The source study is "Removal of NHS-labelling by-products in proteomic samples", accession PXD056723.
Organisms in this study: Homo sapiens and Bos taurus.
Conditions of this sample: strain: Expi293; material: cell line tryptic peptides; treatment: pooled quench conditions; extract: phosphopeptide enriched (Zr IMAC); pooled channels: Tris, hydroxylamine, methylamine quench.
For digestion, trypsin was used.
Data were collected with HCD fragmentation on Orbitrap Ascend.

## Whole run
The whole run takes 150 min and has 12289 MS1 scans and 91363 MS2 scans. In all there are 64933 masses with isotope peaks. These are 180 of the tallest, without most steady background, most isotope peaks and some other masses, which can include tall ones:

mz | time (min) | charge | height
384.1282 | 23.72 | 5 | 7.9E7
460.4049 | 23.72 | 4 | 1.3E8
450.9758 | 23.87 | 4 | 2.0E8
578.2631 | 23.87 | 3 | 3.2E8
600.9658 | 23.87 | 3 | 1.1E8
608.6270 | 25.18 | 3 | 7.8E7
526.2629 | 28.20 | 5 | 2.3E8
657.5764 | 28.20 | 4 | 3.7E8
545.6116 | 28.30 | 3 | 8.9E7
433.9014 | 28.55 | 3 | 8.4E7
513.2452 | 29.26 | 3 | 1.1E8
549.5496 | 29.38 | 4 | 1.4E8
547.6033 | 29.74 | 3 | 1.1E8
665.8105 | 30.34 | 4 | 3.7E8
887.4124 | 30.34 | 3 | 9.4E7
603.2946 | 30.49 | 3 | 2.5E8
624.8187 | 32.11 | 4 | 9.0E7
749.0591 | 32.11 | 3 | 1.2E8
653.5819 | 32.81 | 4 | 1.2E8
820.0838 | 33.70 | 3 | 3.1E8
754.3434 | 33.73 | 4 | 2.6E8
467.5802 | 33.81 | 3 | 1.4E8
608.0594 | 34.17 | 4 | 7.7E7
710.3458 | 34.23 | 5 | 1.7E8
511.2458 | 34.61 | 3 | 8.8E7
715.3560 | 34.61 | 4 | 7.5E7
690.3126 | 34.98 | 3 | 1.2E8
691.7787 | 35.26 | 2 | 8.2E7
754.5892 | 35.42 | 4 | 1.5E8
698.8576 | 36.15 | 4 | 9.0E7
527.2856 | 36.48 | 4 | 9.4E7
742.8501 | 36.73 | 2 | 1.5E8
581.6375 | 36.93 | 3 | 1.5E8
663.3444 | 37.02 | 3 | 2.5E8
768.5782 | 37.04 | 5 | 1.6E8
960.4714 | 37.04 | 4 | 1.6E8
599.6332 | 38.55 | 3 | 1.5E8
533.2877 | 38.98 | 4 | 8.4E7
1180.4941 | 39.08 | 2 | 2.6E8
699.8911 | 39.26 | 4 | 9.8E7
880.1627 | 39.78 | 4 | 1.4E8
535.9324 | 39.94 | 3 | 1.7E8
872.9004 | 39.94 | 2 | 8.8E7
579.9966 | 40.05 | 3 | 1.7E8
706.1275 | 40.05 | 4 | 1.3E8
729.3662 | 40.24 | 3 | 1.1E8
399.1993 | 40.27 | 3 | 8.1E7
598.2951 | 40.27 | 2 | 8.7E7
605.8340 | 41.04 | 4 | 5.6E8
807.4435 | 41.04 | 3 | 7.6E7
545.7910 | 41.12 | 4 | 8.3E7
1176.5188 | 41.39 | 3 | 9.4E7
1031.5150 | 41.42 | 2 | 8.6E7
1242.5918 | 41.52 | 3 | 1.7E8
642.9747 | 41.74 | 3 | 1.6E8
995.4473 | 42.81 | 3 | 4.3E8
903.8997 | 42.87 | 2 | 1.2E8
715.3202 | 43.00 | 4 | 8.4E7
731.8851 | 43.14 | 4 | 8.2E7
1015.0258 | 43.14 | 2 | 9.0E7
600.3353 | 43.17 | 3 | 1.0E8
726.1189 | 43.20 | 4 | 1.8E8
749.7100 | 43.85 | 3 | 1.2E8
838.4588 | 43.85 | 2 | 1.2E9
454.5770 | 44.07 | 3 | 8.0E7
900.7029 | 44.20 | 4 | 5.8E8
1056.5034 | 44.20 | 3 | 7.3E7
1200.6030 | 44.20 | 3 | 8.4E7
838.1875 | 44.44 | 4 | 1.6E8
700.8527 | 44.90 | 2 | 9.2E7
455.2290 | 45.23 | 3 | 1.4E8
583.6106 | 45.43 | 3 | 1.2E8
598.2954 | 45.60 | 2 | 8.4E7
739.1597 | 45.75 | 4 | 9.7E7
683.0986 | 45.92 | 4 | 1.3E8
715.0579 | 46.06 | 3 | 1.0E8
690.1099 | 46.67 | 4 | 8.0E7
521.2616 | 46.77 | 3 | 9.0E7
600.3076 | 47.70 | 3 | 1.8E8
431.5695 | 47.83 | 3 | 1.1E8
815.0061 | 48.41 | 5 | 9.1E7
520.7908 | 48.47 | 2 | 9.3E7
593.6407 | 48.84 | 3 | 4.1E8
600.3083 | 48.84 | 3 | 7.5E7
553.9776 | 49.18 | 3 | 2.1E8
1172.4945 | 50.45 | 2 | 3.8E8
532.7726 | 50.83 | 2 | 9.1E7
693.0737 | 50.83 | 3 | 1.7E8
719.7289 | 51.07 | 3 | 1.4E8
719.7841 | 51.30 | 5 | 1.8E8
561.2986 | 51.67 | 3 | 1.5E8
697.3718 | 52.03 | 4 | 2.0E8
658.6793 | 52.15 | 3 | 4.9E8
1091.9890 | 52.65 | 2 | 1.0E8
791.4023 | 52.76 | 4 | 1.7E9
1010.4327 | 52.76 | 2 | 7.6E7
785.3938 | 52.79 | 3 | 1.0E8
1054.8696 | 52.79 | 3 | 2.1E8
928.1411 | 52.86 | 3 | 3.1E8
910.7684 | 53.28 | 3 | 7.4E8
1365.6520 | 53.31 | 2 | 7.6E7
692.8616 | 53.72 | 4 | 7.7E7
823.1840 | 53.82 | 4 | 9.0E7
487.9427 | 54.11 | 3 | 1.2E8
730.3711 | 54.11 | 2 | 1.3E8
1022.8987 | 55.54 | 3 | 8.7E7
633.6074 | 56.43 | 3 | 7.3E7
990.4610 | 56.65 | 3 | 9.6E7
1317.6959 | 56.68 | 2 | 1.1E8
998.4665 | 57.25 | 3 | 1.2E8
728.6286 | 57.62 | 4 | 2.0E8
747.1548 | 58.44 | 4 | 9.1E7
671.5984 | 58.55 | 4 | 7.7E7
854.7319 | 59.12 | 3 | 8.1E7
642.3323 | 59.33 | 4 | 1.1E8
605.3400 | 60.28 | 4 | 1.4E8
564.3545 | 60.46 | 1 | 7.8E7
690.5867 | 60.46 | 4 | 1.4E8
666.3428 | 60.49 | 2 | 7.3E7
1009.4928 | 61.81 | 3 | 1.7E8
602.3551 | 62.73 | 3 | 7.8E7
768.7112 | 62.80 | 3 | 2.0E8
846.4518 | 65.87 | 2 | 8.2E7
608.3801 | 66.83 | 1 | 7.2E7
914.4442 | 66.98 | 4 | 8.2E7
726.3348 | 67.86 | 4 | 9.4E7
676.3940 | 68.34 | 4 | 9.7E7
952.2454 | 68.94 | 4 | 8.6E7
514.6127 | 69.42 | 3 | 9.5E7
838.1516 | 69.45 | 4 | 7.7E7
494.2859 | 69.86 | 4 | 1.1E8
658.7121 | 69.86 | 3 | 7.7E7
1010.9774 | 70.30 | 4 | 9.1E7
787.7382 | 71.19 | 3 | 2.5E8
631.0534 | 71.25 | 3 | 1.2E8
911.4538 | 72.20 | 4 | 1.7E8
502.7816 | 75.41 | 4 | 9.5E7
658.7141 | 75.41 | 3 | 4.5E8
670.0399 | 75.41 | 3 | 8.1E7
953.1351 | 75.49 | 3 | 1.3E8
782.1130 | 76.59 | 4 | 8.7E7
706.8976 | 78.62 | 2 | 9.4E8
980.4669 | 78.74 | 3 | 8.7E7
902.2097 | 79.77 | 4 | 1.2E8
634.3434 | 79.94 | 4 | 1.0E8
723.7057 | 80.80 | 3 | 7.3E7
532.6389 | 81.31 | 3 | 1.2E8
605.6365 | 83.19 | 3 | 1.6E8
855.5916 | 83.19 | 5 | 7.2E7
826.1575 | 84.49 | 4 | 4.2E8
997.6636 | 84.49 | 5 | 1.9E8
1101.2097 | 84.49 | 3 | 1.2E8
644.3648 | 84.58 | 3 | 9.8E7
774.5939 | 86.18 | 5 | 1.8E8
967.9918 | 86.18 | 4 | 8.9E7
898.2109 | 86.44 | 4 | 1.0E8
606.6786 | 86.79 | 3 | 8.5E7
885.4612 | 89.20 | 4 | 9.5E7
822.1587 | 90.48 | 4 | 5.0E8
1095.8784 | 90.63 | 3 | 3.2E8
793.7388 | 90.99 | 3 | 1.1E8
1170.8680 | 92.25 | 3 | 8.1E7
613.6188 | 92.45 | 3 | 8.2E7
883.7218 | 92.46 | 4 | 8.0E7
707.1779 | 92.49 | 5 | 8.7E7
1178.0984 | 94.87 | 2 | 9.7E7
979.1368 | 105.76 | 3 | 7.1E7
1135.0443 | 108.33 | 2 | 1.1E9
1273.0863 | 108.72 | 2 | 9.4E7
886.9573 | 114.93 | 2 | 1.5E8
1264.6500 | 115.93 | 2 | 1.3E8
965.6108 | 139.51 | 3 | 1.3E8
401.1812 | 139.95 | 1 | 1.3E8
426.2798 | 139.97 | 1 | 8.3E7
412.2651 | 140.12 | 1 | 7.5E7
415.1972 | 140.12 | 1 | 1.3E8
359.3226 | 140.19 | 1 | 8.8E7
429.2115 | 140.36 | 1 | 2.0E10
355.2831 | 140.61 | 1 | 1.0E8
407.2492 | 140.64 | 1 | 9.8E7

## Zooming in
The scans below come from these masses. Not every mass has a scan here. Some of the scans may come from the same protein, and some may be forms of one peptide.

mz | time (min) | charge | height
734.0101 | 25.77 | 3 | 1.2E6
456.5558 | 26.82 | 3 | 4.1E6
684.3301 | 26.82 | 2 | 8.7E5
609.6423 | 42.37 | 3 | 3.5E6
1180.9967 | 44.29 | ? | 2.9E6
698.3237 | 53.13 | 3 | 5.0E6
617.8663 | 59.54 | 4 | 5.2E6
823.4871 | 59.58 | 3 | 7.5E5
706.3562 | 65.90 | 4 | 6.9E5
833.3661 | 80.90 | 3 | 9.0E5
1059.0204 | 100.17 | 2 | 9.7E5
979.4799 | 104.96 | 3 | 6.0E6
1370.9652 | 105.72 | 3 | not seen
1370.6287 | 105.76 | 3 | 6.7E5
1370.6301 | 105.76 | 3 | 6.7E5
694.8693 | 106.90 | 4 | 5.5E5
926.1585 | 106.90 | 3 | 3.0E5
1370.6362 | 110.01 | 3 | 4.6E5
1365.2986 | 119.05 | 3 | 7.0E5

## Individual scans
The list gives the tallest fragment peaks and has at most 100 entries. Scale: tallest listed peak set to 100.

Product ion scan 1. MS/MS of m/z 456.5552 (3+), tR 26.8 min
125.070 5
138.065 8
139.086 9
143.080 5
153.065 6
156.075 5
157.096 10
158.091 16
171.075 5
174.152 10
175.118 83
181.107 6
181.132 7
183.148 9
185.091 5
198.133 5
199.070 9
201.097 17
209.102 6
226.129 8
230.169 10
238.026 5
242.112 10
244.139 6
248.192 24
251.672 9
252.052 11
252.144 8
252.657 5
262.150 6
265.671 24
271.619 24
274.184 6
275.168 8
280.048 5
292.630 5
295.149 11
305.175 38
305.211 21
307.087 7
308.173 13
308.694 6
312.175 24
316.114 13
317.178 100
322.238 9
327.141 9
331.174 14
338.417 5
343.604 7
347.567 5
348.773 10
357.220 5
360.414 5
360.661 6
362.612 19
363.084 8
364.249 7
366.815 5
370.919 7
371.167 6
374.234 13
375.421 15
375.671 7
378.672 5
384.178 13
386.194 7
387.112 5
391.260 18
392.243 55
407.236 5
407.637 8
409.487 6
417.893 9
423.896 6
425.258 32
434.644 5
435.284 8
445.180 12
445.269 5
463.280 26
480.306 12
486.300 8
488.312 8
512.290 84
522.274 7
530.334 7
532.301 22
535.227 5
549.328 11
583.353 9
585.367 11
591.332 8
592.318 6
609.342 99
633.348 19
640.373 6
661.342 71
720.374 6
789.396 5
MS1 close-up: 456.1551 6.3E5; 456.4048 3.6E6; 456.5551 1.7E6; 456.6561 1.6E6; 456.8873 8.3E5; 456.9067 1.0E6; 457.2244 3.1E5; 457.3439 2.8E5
Marked peaks: y1 +R (175.118), y2 +H (312.175), y3 +L (425.258), y4 +S (512.290), y5 +P (609.342), y5^2 (305.175), b1 +(tmtpro)-S (392.243), b2 +A (463.280), y1-17 (158.091), y2-17 (295.149), y5-18 (591.332), y5-17 (592.318), y6-18 (720.374), b2-18 (445.269), b3-98 (532.301), b4-98 (661.342), a1 (364.249), a2 (435.284), precursor-98^3 (423.896), internal PS-28 (157.096), internal PS (185.091), tag ion (305.211)
Interpretation: (tmtpro)-SAS(ph)EPSLHR
Match probability: 0.99
Other possibilities: none
From: Serine/threonine-protein kinase A-Raf (ARAF, P10398) (or a close relative)

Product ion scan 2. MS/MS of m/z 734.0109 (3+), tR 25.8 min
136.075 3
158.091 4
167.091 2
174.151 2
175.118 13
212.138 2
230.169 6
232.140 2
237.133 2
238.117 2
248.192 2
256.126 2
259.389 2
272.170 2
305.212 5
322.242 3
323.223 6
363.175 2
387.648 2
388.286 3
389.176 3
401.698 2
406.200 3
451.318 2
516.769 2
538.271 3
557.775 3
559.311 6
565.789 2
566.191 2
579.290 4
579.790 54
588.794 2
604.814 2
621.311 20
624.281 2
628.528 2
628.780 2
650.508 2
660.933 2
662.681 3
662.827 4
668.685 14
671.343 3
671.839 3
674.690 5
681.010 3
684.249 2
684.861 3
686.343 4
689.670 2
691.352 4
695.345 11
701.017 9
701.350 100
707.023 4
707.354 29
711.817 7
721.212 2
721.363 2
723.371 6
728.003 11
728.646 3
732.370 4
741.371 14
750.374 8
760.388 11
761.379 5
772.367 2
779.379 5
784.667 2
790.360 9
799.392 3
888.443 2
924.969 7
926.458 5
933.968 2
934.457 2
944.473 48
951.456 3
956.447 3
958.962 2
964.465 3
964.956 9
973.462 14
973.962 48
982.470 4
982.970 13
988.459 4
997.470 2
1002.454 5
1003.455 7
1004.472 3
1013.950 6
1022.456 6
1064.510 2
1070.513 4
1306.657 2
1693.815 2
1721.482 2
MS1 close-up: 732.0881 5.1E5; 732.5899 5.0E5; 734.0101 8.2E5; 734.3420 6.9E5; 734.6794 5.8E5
Marked peaks: y1 +R (175.118), y2 +G (232.140), y4 +SS (406.200), y8 (760.388), y10 +PS (944.473), y16^2 (790.360), b4 (621.311), b6 +GT (779.379), b8^2 +PR (516.769), b10^2 +GS(ph) (628.780), y1-17 (158.091), y4-17 (389.176), y10-18 (926.458), y12-98 (1070.513), y16-98^2 (741.371), b10-98^2 (579.790), b12-98^2 (671.839), b12-18^2 (711.817), b15-98^2 (799.392), b19-98^2 (964.465), precursor-98^3 (701.350), precursor-18^3 (728.003), internal GTP-18 (238.117), internal GTP (256.126), tag ion (305.212)
Interpretation: (tmtpro)-GGSDGTPRGS(ph)PSPASVSSGR
Match probability: 0.90
Other possibilities: none
From: Serine/threonine-protein kinase A-Raf (ARAF, P10398)

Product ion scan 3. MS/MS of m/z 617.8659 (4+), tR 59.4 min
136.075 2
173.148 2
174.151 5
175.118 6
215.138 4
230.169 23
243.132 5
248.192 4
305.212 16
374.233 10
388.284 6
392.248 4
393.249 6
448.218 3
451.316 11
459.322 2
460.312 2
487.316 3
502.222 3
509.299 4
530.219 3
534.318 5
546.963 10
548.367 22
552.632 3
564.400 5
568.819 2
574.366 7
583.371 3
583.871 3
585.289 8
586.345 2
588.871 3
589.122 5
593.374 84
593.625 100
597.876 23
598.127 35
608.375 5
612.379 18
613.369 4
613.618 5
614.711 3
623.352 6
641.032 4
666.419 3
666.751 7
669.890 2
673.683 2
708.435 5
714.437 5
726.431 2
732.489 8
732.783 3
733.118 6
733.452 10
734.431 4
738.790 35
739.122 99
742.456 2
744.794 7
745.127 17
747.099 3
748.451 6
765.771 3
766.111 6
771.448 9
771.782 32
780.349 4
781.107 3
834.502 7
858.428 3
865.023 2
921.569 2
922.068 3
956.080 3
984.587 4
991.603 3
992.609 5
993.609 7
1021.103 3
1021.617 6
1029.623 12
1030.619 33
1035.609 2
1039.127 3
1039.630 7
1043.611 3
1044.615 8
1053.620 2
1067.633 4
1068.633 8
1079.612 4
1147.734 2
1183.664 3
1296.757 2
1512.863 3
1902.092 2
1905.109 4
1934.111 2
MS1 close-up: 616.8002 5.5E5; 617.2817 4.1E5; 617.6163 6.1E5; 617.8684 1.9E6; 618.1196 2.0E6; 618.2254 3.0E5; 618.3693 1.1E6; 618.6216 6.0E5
Marked peaks: y1 +K(tmtpro) (451.316), y2 +P (548.367), y4 +GE (734.431), y5^2 +K(tmtpro) (583.871), y6^2 +G (612.379), y7^2 +D (669.890), y8^2 +L (726.431), y10^3 +IK(tmtpro) (666.419), b2 +(tmtpro)-S(ph)I (585.289), b3^2 +K(tmtpro) (509.299), b5^2 +LD (623.352), b9^3 (641.032), b2-98 (487.316), b3-98^2 (460.312), b5-98 (1147.734), b5-98^2 (574.366), precursor-98^4 (593.374), precursor-18^4 (613.369), tag ion (305.212), precursor-98^4 isotope (593.625), precursor-18^4 isotope (613.618), y10^3 isotope (666.751)
Interpretation: (tmtpro)-S(ph)IK(tmtpro)LDGK(tmtpro)GEPK(tmtpro)
Match probability: 0.99
Other possibilities: none
From: Ras GTPase-activating-like protein IQGAP2 (IQGAP2, Q13576)

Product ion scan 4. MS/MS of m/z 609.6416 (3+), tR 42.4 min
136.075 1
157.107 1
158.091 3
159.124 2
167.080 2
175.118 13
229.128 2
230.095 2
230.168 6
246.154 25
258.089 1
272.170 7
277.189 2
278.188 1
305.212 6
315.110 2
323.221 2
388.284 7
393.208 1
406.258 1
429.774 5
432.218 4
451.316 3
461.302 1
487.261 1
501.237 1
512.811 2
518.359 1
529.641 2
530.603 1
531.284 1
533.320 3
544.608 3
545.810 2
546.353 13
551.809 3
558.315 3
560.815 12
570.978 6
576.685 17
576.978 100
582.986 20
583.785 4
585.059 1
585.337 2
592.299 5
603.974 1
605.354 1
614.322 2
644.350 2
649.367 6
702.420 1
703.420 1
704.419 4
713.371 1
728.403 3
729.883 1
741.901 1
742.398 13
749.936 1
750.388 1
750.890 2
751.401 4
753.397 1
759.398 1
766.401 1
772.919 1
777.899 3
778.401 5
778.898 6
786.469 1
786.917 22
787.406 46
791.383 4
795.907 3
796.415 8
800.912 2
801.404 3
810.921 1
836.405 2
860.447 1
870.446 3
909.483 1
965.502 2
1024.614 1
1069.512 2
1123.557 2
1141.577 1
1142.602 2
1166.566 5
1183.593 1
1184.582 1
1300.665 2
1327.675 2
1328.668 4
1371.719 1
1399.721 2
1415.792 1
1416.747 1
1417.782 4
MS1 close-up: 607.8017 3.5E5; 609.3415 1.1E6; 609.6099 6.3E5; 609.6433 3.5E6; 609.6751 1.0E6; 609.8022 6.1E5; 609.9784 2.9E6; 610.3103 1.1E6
Marked peaks: y1 +R (175.118), y2 +A (246.154), y4 +GE (432.218), b2 +(ac)-AK(tmtpro) (546.353), b7^2 (558.315), b11^2 (791.383), y1-18 (157.107), y1-17 (158.091), y2-17 (229.128), y5-98 (501.237), y6-98 (614.322), y11-98 (1183.593), y11-98^2 (592.299), b9-98^2 (649.367), b11-98^2 (742.398), a2 (518.359), precursor-98^3 (576.978), internal PC(cam)G (315.110), tag ion (305.212)
Interpretation: (ac)-AK(tmtpro)PC(cam)GVRLS(ph)GEAR
Match probability: 0.99
Other possibilities: none
From: Proteasome activator complex subunit 2 (PSME2, Q9UL46)

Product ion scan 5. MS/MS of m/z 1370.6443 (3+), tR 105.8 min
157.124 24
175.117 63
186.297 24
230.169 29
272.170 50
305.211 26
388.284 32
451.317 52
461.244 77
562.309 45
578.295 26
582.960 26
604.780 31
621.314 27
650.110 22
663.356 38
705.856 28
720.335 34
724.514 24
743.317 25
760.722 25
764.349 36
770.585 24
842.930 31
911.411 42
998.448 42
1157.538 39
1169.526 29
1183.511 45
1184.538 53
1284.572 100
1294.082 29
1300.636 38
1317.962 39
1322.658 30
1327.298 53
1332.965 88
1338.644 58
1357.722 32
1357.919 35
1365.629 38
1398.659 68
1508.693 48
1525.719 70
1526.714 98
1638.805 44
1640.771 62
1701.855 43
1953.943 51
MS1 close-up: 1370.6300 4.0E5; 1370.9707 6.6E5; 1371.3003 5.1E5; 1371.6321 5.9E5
Marked peaks: y1 +R (175.117), y5 (461.244), y8 +STD (764.349), y9 +F (911.411), y10 +S (998.448), y12 +GQ (1183.511), y13 +T (1284.572), y16 +IQL (1638.805), b8^2 (604.780), b11 +MVS (1525.719), b3-98 (562.309), b4-98 (663.356), b4-18 (743.317), b9-98^2 (621.314), b11-17 (1508.693), tag ion (305.211), b11 isotope (1526.714)
Interpretation: (tmtpro)-S(ph)TSTPNVHMVSTTAPM(ox)DSNLIQLTGQSFSTDAAGSR
Match probability: 0.50
Other possibilities: (tmtpro)-STS(ph)TPNVHMVSTTAPM(ox)DSNLIQLTGQSFSTDAAGSR, 0.15; (tmtpro)-STST(ph)PNVHMVSTTAPM(ox)DSNLIQLTGQSFSTDAAGSR, 0.10; (tmtpro)-ST(ph)STPNVHMVSTTAPM(ox)DSNLIQLTGQSFSTDAAGSR, 0.10
Same sequence; the site is what is uncertain.
From: Serine/threonine-protein kinase A-Raf (ARAF, P10398)

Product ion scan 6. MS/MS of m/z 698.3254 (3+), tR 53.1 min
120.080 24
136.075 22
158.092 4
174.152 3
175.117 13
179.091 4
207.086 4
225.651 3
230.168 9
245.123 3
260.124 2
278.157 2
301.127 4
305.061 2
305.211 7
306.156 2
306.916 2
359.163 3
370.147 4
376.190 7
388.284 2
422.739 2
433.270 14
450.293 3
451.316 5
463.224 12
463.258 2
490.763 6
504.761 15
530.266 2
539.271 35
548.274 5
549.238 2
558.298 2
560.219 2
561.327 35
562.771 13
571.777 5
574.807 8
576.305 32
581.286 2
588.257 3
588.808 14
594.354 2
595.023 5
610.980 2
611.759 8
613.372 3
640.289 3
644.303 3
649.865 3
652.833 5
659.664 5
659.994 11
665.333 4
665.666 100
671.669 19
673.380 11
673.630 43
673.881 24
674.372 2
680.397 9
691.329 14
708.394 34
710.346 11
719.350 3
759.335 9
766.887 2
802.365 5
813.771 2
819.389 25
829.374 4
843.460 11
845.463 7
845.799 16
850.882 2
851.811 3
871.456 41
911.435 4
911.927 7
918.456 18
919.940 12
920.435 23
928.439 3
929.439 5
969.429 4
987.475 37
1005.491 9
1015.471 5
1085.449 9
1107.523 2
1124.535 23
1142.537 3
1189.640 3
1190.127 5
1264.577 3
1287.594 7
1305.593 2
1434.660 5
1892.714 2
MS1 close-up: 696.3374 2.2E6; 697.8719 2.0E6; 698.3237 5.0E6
Marked peaks: y1 +R (175.117), y4 +GGS (376.190), y5 +S (463.224), y6 +L (576.305), y7 +D (691.329), y8 +Q (819.389), y9 +V (918.456), y10 +S(ph) (1085.449), y11^2 +H (611.759), b1 +(tmtpro)-Q (433.270), b2 +Q (561.327), b3 +F (708.394), b4 +Y (871.456), b5^2 +H (504.761), b6^2 +S(ph) (588.257), b9^2 +VQD (759.335), y1-17 (158.092), y2-17 (245.123), y4-17 (359.163), y6-18 (558.298), y8-17 (802.365), y10-98 (987.475), y11-98 (1124.535), y11-98^2 (562.771), y12-98 (1287.594), y12-98^2 (644.303), y13-98 (1434.660), b6-98^2 (539.271), b7-98^2 (588.808), b8-98^2 (652.833), b9-98^2 (710.346), b10-98^2 (766.887), b11-17^2 (850.882), a3 (680.397), a4 (843.460), precursor-98^3 (665.666), internal YH (301.127), internal HS(ph) (305.061), F immonium (120.080), Y immonium (136.075), tag ion (305.211)
Interpretation: (tmtpro)-QQFYHS(ph)VQDLSGGSR
Match probability: 0.99
Other possibilities: none
From: Serine/threonine-protein kinase A-Raf (ARAF, P10398)

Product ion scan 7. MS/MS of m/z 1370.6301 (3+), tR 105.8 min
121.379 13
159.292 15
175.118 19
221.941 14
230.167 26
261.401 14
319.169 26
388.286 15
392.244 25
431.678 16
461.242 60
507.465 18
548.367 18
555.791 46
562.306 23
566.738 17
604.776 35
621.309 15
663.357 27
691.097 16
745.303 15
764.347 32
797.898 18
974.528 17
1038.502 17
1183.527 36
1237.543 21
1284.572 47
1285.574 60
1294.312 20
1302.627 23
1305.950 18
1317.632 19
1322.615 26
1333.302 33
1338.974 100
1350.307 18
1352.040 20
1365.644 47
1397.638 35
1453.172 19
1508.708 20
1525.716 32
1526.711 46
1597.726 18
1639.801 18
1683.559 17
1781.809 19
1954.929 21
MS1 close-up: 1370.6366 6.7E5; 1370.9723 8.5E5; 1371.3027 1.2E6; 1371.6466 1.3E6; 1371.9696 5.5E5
Marked peaks: y1 +R (175.118), y3 +GS (319.169), y5 +AA (461.242), y8 +STD (764.347), y12 (1183.527), y13 +T (1284.572), y14 +L (1397.638), b1 +(tmtpro)-S (392.244), b8^2 (604.776), b3-18 (562.306), b4-98 (663.357), b8-98^2 (555.791), b9-98^2 (621.309), b14-17 (1781.809), y13 isotope (1285.574)
Interpretation: (tmtpro)-STST(ph)PNVHMVSTTAPM(ox)DSNLIQLTGQSFSTDAAGSR
Match probability: 0.40
Other possibilities: (tmtpro)-STS(ph)TPNVHMVSTTAPM(ox)DSNLIQLTGQSFSTDAAGSR, 0.35; (tmtpro)-ST(ph)STPNVHMVSTTAPM(ox)DSNLIQLTGQSFSTDAAGSR, 0.05
Same sequence; the site is what is uncertain.
From: Serine/threonine-protein kinase A-Raf (ARAF, P10398)

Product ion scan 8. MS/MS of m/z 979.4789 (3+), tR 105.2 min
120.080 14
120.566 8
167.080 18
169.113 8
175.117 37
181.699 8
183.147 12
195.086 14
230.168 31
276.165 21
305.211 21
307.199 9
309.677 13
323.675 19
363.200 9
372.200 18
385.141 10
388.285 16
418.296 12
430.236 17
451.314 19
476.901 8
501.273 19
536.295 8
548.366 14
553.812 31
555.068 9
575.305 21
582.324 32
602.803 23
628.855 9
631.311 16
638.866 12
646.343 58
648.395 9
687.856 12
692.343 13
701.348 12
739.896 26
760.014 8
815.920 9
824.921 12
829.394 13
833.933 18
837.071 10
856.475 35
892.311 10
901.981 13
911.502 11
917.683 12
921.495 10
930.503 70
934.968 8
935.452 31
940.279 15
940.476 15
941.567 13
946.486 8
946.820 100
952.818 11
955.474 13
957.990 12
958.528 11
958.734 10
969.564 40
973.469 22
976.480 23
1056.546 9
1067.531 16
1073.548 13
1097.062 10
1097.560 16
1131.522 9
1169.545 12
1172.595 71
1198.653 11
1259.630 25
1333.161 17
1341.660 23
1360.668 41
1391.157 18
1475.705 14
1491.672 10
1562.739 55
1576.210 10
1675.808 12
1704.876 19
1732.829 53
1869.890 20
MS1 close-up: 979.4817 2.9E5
Marked peaks: y1 +R (175.117), y4 +PSA (430.236), y5 +A (501.273), y7 +AE (701.348), y8 +Q (829.394), y9 +F (976.480), y11 +PV (1172.595), y12 +S (1259.630), y13 +T (1360.668), y14 +D (1475.705), y15 +S (1562.739), y16 +L (1675.808), y17 +G (1732.829), y18 +H (1869.890), y18^2 (935.452), y21^2 +PLI (1097.062), b7 (1067.531), b8^2 +H (602.803), b9^2 +G (631.311), b10^2 +L (687.856), b3-98 (575.305), b4-98 (646.343), b6-98 (856.475), b7-98 (969.564), b8-98^2 (553.812), b9-98^2 (582.324), b10-98^2 (638.866), b12-98^2 (739.896), b14-98^2 (833.933), precursor-98^3 (946.820), precursor-18^3 (973.469), internal HG (195.086), F immonium (120.080), tag ion (305.211), y21^2 isotope (1097.560)
Interpretation: (tmtpro)-S(ph)NSAPLIHGLSDTSPVFQAEAPSAR
Match probability: 0.85
Other possibilities: (tmtpro)-SNS(ph)APLIHGLSDTSPVFQAEAPSAR, 0.10
Same sequence; the site is what is uncertain.
From: PPP2R1A-PPP2R2A-interacting phosphatase regulator 1 (PABIR1, Q96E09)

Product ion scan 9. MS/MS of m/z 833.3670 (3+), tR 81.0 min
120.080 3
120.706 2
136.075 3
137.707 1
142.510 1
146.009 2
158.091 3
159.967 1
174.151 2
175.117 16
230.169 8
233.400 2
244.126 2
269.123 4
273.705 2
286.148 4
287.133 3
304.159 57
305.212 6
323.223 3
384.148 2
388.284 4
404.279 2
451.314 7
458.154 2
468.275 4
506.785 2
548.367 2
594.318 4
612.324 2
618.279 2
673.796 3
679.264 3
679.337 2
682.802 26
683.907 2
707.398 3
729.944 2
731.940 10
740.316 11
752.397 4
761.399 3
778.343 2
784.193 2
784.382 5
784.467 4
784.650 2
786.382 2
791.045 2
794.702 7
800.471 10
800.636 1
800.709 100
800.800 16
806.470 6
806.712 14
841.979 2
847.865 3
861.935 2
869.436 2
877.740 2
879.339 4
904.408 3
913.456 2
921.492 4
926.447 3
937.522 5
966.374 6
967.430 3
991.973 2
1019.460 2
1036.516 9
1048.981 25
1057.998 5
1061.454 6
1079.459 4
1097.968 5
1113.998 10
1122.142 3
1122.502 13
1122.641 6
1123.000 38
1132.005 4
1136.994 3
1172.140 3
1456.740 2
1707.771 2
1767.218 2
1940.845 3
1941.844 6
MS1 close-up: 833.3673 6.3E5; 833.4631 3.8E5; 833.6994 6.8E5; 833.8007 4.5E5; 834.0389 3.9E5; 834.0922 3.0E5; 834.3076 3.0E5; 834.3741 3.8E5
Marked peaks: y1 +R (175.117), y2 +E (304.159), y5 +EMD (679.264), y7 +AE (879.339), y8 +S (966.374), y9 +L (1079.459), y10^2 +R (618.279), y11^2 +E (682.802), y12^2 +D (740.316), b1 +(tmtpro)-Y (468.275), b6 (1019.460), b16^2 (1097.968), y1-17 (158.091), y2-18 (286.148), y2-17 (287.133), y9-18 (1061.454), y11-18^2 (673.796), b3-98 (594.318), b4-98 (707.398), b5-98 (806.470), b6-98 (921.492), b7-98 (1036.516), b16-98^2 (1048.981), precursor-98^3 (800.709), Y immonium (136.075), tag ion (305.212)
Interpretation: (tmtpro)-YGS(ph)IVDDERLSAEEMDER
Match probability: 0.99
Other possibilities: none
From: Ras GTPase-activating-like protein IQGAP2 (IQGAP2, Q13576)

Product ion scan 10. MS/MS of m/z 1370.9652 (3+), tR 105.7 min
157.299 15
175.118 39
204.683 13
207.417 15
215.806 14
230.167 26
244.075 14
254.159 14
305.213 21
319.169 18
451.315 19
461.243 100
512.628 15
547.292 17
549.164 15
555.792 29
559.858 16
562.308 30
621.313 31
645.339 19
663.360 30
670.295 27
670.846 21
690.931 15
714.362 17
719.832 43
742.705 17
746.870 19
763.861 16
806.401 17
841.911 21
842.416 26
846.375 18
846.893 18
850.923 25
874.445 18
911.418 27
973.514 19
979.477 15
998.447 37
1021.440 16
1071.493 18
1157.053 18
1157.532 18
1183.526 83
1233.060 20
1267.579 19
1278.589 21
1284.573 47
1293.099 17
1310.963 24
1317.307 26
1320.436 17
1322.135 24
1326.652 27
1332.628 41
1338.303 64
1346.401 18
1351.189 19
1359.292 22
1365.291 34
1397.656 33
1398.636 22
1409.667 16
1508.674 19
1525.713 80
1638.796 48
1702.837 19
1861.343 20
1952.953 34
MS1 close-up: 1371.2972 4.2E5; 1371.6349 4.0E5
Marked peaks: y1 +R (175.118), y3 +GS (319.169), y5 +AA (461.243), y9 (911.418), y10 +S (998.447), y12 +GQ (1183.526), y13 +T (1284.573), y14 +L (1397.656), y16 +IQ (1638.796), y19 +SNL (1952.953), b7 (1071.493), b9^2 +HM (670.295), b10^2 +V (719.832), b21^2 (1293.099), b3-98 (562.308), b4-98 (663.360), b6-98 (874.445), b7-98 (973.514), b8-98^2 (555.792), b9-98^2 (621.313), b10-98^2 (670.846), b11-17 (1508.674), b11-98^2 (714.362), b14-98^2 (850.923), tag ion (305.213)
Interpretation: (tmtpro)-S(ph)TSTPNVHMVSTTAPM(ox)DSNLIQLTGQSFSTDAAGSR picked at isotope +1
Match probability: 0.55
Other possibilities: (tmtpro)-STST(ph)PNVHMVSTTAPM(ox)DSNLIQLTGQSFSTDAAGSR picked at isotope +1, 0.20; (tmtpro)-STS(ph)TPNVHMVSTTAPM(ox)DSNLIQLTGQSFSTDAAGSR picked at isotope +1, 0.15
Same sequence; the site is what is uncertain.
From: Serine/threonine-protein kinase A-Raf (ARAF, P10398)

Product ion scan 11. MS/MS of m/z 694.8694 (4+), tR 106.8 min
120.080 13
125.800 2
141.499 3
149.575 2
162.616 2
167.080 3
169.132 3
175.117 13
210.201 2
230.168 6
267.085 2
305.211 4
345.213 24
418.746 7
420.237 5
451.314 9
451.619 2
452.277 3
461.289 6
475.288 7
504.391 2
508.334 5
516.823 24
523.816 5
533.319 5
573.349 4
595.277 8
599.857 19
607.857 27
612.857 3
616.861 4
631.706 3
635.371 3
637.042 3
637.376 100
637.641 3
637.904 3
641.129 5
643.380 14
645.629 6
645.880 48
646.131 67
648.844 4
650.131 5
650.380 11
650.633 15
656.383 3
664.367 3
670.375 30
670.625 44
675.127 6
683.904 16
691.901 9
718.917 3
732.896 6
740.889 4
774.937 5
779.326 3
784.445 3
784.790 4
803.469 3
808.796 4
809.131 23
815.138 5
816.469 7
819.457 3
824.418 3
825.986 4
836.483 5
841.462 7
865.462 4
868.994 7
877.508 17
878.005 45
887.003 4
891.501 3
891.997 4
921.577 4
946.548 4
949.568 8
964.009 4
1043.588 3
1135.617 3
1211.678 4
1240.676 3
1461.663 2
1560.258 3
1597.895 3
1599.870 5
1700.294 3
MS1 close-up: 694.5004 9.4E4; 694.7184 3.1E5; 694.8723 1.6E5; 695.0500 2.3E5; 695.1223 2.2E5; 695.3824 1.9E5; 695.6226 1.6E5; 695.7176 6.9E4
Marked peaks: y1 +K(tmtpro) (451.314), y2 +G (508.334), y7^2 (516.823), y9^2 +PS(ph) (648.844), y11^2 +PA (732.896), b3^2 +(tmtpro)-RID (345.213), b4 +F (836.483), b4^2 (418.746), b5 +I (949.568), b5^2 (475.288), b6^2 +P (523.816), b7^2 +V (573.349), b10^2 +S(ph)PA (740.889), y9-98^2 (599.857), y10-98^2 (635.371), y11-98^2 (683.904), y14-98^2 (865.462), b4-17 (819.457), b8-98^2 (607.857), b9-98^2 (656.383), b10-98^2 (691.901), a5 (921.577), precursor-98^4 (670.375), F immonium (120.080), tag ion (305.211), precursor-98^4 isotope (670.625)
Interpretation: (tmtpro)-RIDFIPVS(ph)PAPS(ph)PTRGIGK(tmtpro)
Match probability: 0.95
Other possibilities: none
From: PPP2R1A-PPP2R2A-interacting phosphatase regulator 1 (PABIR1, Q96E09)

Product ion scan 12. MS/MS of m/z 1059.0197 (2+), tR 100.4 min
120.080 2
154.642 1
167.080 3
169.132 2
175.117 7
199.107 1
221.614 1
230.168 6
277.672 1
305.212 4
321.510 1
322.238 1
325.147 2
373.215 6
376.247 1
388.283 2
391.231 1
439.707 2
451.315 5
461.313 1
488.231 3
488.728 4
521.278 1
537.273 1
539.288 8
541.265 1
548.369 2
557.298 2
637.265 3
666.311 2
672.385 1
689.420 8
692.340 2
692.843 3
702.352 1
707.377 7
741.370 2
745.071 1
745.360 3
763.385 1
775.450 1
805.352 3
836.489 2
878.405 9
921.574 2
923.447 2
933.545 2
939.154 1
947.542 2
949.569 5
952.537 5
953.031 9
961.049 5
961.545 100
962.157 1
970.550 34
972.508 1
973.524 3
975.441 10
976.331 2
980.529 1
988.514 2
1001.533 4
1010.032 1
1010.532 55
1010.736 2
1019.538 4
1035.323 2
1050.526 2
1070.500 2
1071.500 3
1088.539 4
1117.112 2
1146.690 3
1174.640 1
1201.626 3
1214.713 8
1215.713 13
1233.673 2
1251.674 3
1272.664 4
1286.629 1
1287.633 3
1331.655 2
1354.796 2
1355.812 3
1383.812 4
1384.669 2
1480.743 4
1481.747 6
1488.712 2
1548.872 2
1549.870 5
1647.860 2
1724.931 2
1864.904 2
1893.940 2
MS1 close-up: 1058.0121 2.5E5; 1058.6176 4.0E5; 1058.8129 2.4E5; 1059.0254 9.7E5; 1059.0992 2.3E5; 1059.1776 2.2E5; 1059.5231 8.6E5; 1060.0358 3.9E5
Marked peaks: y1 +R (175.117), y3 +PT (373.215), y5 +PS(ph) (637.265), y7 +PA (805.352), b1 +(tmtpro)-R (461.313), b3 +ID (689.420), b4 +F (836.489), b5 +I (949.569), y5-98 (539.288), y7-98 (707.377), y10-98 (1070.500), b8-98 (1214.713), a5 (921.574), precursor-98^2 (1010.032), F immonium (120.080), tag ion (305.212), y10-98 isotope (1071.500)
Interpretation: (tmtpro)-RIDFIPVS(ph)PAPS(ph)PTR
Match probability: 0.90
Other possibilities: none
From: PPP2R1A-PPP2R2A-interacting phosphatase regulator 1 (PABIR1, Q96E09)

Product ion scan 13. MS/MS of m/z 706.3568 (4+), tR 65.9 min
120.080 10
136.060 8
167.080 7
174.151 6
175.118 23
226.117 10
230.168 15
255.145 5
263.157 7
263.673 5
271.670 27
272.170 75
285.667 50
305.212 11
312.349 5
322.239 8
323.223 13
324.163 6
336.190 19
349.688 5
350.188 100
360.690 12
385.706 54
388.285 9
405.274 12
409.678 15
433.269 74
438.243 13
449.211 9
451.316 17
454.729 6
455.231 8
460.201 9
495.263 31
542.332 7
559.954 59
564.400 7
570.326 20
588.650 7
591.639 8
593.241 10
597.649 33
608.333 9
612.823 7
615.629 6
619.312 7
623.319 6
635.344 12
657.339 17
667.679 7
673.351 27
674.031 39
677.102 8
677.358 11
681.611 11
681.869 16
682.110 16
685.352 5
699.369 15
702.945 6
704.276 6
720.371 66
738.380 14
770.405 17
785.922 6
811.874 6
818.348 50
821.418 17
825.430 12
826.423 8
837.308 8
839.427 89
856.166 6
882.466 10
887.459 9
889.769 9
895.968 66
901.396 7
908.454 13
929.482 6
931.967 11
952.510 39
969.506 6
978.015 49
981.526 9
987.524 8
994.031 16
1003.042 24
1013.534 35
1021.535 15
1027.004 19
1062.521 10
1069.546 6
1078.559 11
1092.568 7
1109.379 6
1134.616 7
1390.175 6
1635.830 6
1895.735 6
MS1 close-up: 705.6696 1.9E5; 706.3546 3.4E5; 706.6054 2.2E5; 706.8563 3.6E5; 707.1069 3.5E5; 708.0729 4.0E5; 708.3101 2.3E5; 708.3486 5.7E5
Marked peaks: y1 +R (175.118), y2 +P (272.170), y5 +GPS(ph) (593.241), y7 +PQ (818.348), y7^2 (409.678), y8^2 +T (460.201), y18^2 (1027.004), y19^2 +A (1062.521), b1 +(tmtpro)-Q (433.269), b2 +H (570.326), b2^2 (285.667), b3 +E (699.369), b3^2 (350.188), b4 +A (770.405), b4^2 (385.706), b8^2 (612.823), b12^2 (839.427), b12^3 (559.954), b13^2 +L (895.968), b13^3 (597.649), b14^2 +L (952.510), b14^3 (635.344), b15^2 +T (1003.042), y2-17 (255.145), y4-98 (438.243), y5-98 (495.263), y6-98 (623.319), y6-17 (704.276), y7-98 (720.371), y7-98^2 (360.690), y8-98 (821.418), y18-98^2 (978.015), y19-98^2 (1013.534), b13-17^2 (887.459), b15-18^2 (994.031), a1 (405.274), a2 (542.332), precursor-98^4 (681.869), internal PQ (226.117), internal PSNR (455.231), tag ion (305.212)
Interpretation: (tmtpro)-QHEAPSNRPLNELLTPQGPS(ph)PR
Match probability: 0.99
Other possibilities: none
From: Serine/threonine-protein kinase A-Raf (ARAF, P10398)

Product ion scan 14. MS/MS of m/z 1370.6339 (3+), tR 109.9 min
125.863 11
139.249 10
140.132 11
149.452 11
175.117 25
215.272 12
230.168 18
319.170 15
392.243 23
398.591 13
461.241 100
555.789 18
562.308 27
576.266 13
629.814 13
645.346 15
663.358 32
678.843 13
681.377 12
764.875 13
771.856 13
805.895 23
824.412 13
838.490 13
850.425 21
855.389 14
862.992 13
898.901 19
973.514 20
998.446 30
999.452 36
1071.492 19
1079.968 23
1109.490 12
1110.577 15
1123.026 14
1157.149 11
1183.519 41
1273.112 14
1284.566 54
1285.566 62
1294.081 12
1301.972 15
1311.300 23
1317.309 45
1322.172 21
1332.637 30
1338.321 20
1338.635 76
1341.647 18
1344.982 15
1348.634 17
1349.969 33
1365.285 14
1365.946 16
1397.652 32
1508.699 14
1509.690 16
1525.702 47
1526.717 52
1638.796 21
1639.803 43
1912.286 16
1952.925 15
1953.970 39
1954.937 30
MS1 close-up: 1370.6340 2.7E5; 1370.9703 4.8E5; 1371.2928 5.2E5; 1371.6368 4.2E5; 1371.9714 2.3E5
Marked peaks: y1 +R (175.117), y3 +GS (319.170), y5 +AA (461.241), y6 +D (576.266), y10 (998.446), y12 +GQ (1183.519), y13 +T (1284.566), y14 +L (1397.652), y16 +IQ (1638.796), y19 +SNL (1952.925), b1 +(tmtpro)-S (392.243), b7 (1071.492), b11 (1525.702), y15-17 (1508.699), b3-18 (562.308), b4-98 (663.358), b7-98 (973.514), b8-98 (1110.577), b8-98^2 (555.789), b12-98^2 (764.875), b13-18^2 (855.389), y10 isotope (999.452), y13 isotope (1285.566), y15-17 isotope (1509.690), b11 isotope (1526.717)
Interpretation: (tmtpro)-STST(ph)PNVHMVSTTAPM(ox)DSNLIQLTGQSFSTDAAGSR
Match probability: 0.35
Other possibilities: (tmtpro)-STS(ph)TPNVHMVSTTAPM(ox)DSNLIQLTGQSFSTDAAGSR, 0.25; (tmtpro)-ST(ph)STPNVHM(ox)VSTTAPMDSNLIQLTGQSFSTDAAGSR, 0.20; (tmtpro)-ST(ph)STPNVHMVSTTAPM(ox)DSNLIQLTGQSFSTDAAGSR, 0.05
Same sequence; the site is what is uncertain.
From: Serine/threonine-protein kinase A-Raf (ARAF, P10398)

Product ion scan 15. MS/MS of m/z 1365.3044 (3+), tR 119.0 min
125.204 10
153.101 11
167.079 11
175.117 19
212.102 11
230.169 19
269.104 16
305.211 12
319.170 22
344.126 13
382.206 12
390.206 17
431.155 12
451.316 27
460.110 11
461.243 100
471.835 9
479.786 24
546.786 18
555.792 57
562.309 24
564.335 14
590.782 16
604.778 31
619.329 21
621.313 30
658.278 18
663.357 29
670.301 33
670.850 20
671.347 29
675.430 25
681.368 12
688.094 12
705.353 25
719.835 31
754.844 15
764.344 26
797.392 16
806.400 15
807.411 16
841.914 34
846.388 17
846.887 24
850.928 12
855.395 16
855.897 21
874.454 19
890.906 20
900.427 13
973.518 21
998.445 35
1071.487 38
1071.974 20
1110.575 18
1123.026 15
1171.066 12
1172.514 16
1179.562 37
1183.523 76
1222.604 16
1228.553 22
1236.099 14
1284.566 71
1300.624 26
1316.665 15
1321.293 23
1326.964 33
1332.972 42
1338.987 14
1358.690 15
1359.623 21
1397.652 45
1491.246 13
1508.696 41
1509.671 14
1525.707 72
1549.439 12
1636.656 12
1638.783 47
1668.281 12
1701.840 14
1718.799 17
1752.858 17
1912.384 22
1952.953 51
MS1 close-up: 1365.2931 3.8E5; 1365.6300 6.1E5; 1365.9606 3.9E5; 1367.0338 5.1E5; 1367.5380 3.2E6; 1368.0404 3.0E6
Marked peaks: y1 +R (175.117), y3 +GS (319.170), y4 +A (390.206), y5 +A (461.243), y8 +STD (764.344), y10 +SF (998.445), y12 +GQ (1183.523), y13 +T (1284.566), y14 +L (1397.652), y16 +IQ (1638.783), y19 +SNL (1952.953), b7 (1071.487), b8^2 +H (604.778), b9^2 +M (670.301), b10^2 +V (719.835), b11 +S (1525.707), b20^2 (1228.553), y15-17 (1508.696), b3-98 (562.309), b4-98 (663.357), b6-98 (874.454), b7-98 (973.518), b8-98 (1110.575), b8-98^2 (555.792), b9-98^2 (621.313), b10-98^2 (670.850), b11-17^2 (754.844), b13-18^2 (855.395), b14-98^2 (850.928), b14-18^2 (890.906), b19-98^2 (1123.026), b20-98^2 (1179.562), b21-98^2 (1236.099), precursor-17^3 (1359.623), internal PN (212.102), internal HM (269.104), internal PMD (344.126), internal PMDS (431.155), internal PMDSNL (658.278), tag ion (305.211), b10-98^2 isotope (671.347), b13-18^2 isotope (855.897)
Interpretation: (tmtpro)-S(ph)TSTPNVHMVSTTAPMDSNLIQLTGQSFSTDAAGSR
Match probability: 0.50
Other possibilities: (tmtpro)-STST(ph)PNVHMVSTTAPMDSNLIQLTGQSFSTDAAGSR, 0.25; (tmtpro)-STS(ph)TPNVHMVSTTAPMDSNLIQLTGQSFSTDAAGSR, 0.15; (tmtpro)-ST(ph)STPNVHMVSTTAPMDSNLIQLTGQSFSTDAAGSR, 0.05
Same sequence; the site is what is uncertain.
From: Serine/threonine-protein kinase A-Raf (ARAF, P10398)

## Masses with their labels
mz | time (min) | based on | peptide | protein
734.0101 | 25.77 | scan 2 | (tmtpro)-GGSDGTPRGS(ph)PSPASVSSGR | ARAF
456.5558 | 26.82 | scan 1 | (tmtpro)-SAS(ph)EPSLHR | ARAF (or a close relative)
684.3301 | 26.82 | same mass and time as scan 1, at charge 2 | (tmtpro)-SAS(ph)EPSLHR | ARAF (or a close relative)
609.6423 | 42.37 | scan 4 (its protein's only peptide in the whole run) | (ac)-AK(tmtpro)PC(cam)GVRLS(ph)GEAR | PSME2 (rests on one peptide)
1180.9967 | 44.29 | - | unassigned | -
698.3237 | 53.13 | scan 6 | (tmtpro)-QQFYHS(ph)VQDLSGGSR | ARAF
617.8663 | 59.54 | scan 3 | (tmtpro)-S(ph)IK(tmtpro)LDGK(tmtpro)GEPK(tmtpro) | IQGAP2
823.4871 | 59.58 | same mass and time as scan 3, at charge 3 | (tmtpro)-S(ph)IK(tmtpro)LDGK(tmtpro)GEPK(tmtpro) | IQGAP2
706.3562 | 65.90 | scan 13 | (tmtpro)-QHEAPSNRPLNELLTPQGPS(ph)PR | ARAF
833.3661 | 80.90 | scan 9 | (tmtpro)-YGS(ph)IVDDERLSAEEMDER | IQGAP2
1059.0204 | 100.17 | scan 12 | (tmtpro)-RIDFIPVS(ph)PAPS(ph)PTR | PABIR1
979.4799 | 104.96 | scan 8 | (tmtpro)-S(ph)NSAPLIHGLSDTSPVFQAEAPSAR (site uncertain) | PABIR1
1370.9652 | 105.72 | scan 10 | (tmtpro)-S(ph)TSTPNVHMVSTTAPM(ox)DSNLIQLTGQSFSTDAAGSR picked at isotope +1 (site uncertain) | ARAF
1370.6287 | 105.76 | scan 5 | (tmtpro)-S(ph)TSTPNVHMVSTTAPM(ox)DSNLIQLTGQSFSTDAAGSR (site uncertain) | ARAF
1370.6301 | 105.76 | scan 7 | (tmtpro)-STST(ph)PNVHMVSTTAPM(ox)DSNLIQLTGQSFSTDAAGSR (site uncertain) | ARAF
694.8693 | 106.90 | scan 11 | (tmtpro)-RIDFIPVS(ph)PAPS(ph)PTRGIGK(tmtpro) | PABIR1
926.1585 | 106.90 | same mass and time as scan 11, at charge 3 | (tmtpro)-RIDFIPVS(ph)PAPS(ph)PTRGIGK(tmtpro) | PABIR1
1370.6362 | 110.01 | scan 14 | (tmtpro)-STST(ph)PNVHMVSTTAPM(ox)DSNLIQLTGQSFSTDAAGSR (site uncertain) | ARAF
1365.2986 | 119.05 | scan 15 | (tmtpro)-S(ph)TSTPNVHMVSTTAPMDSNLIQLTGQSFSTDAAGSR (site uncertain) | ARAF

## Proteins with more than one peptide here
- Scans 1, 2, 5, 6, 7, 10, 13, 14 and 15: 5 peptides of Serine/threonine-protein kinase A-Raf (ARAF, P10398). These scans cover residues 152-188, 212-267 and 580-588 of its 606 residues. 1 of the peptides could also come from a close relative.
- Scans 3 and 9: 2 peptides of Ras GTPase-activating-like protein IQGAP2 (IQGAP2, Q13576). These scans cover residues 14-31 and 1461-1471 of its 1575 residues.
- Scans 8, 11 and 12: 3 peptides of PPP2R1A-PPP2R2A-interacting phosphatase regulator 1 (PABIR1, Q96E09). These scans cover residues 35-59 and 136-154 of its 287 residues.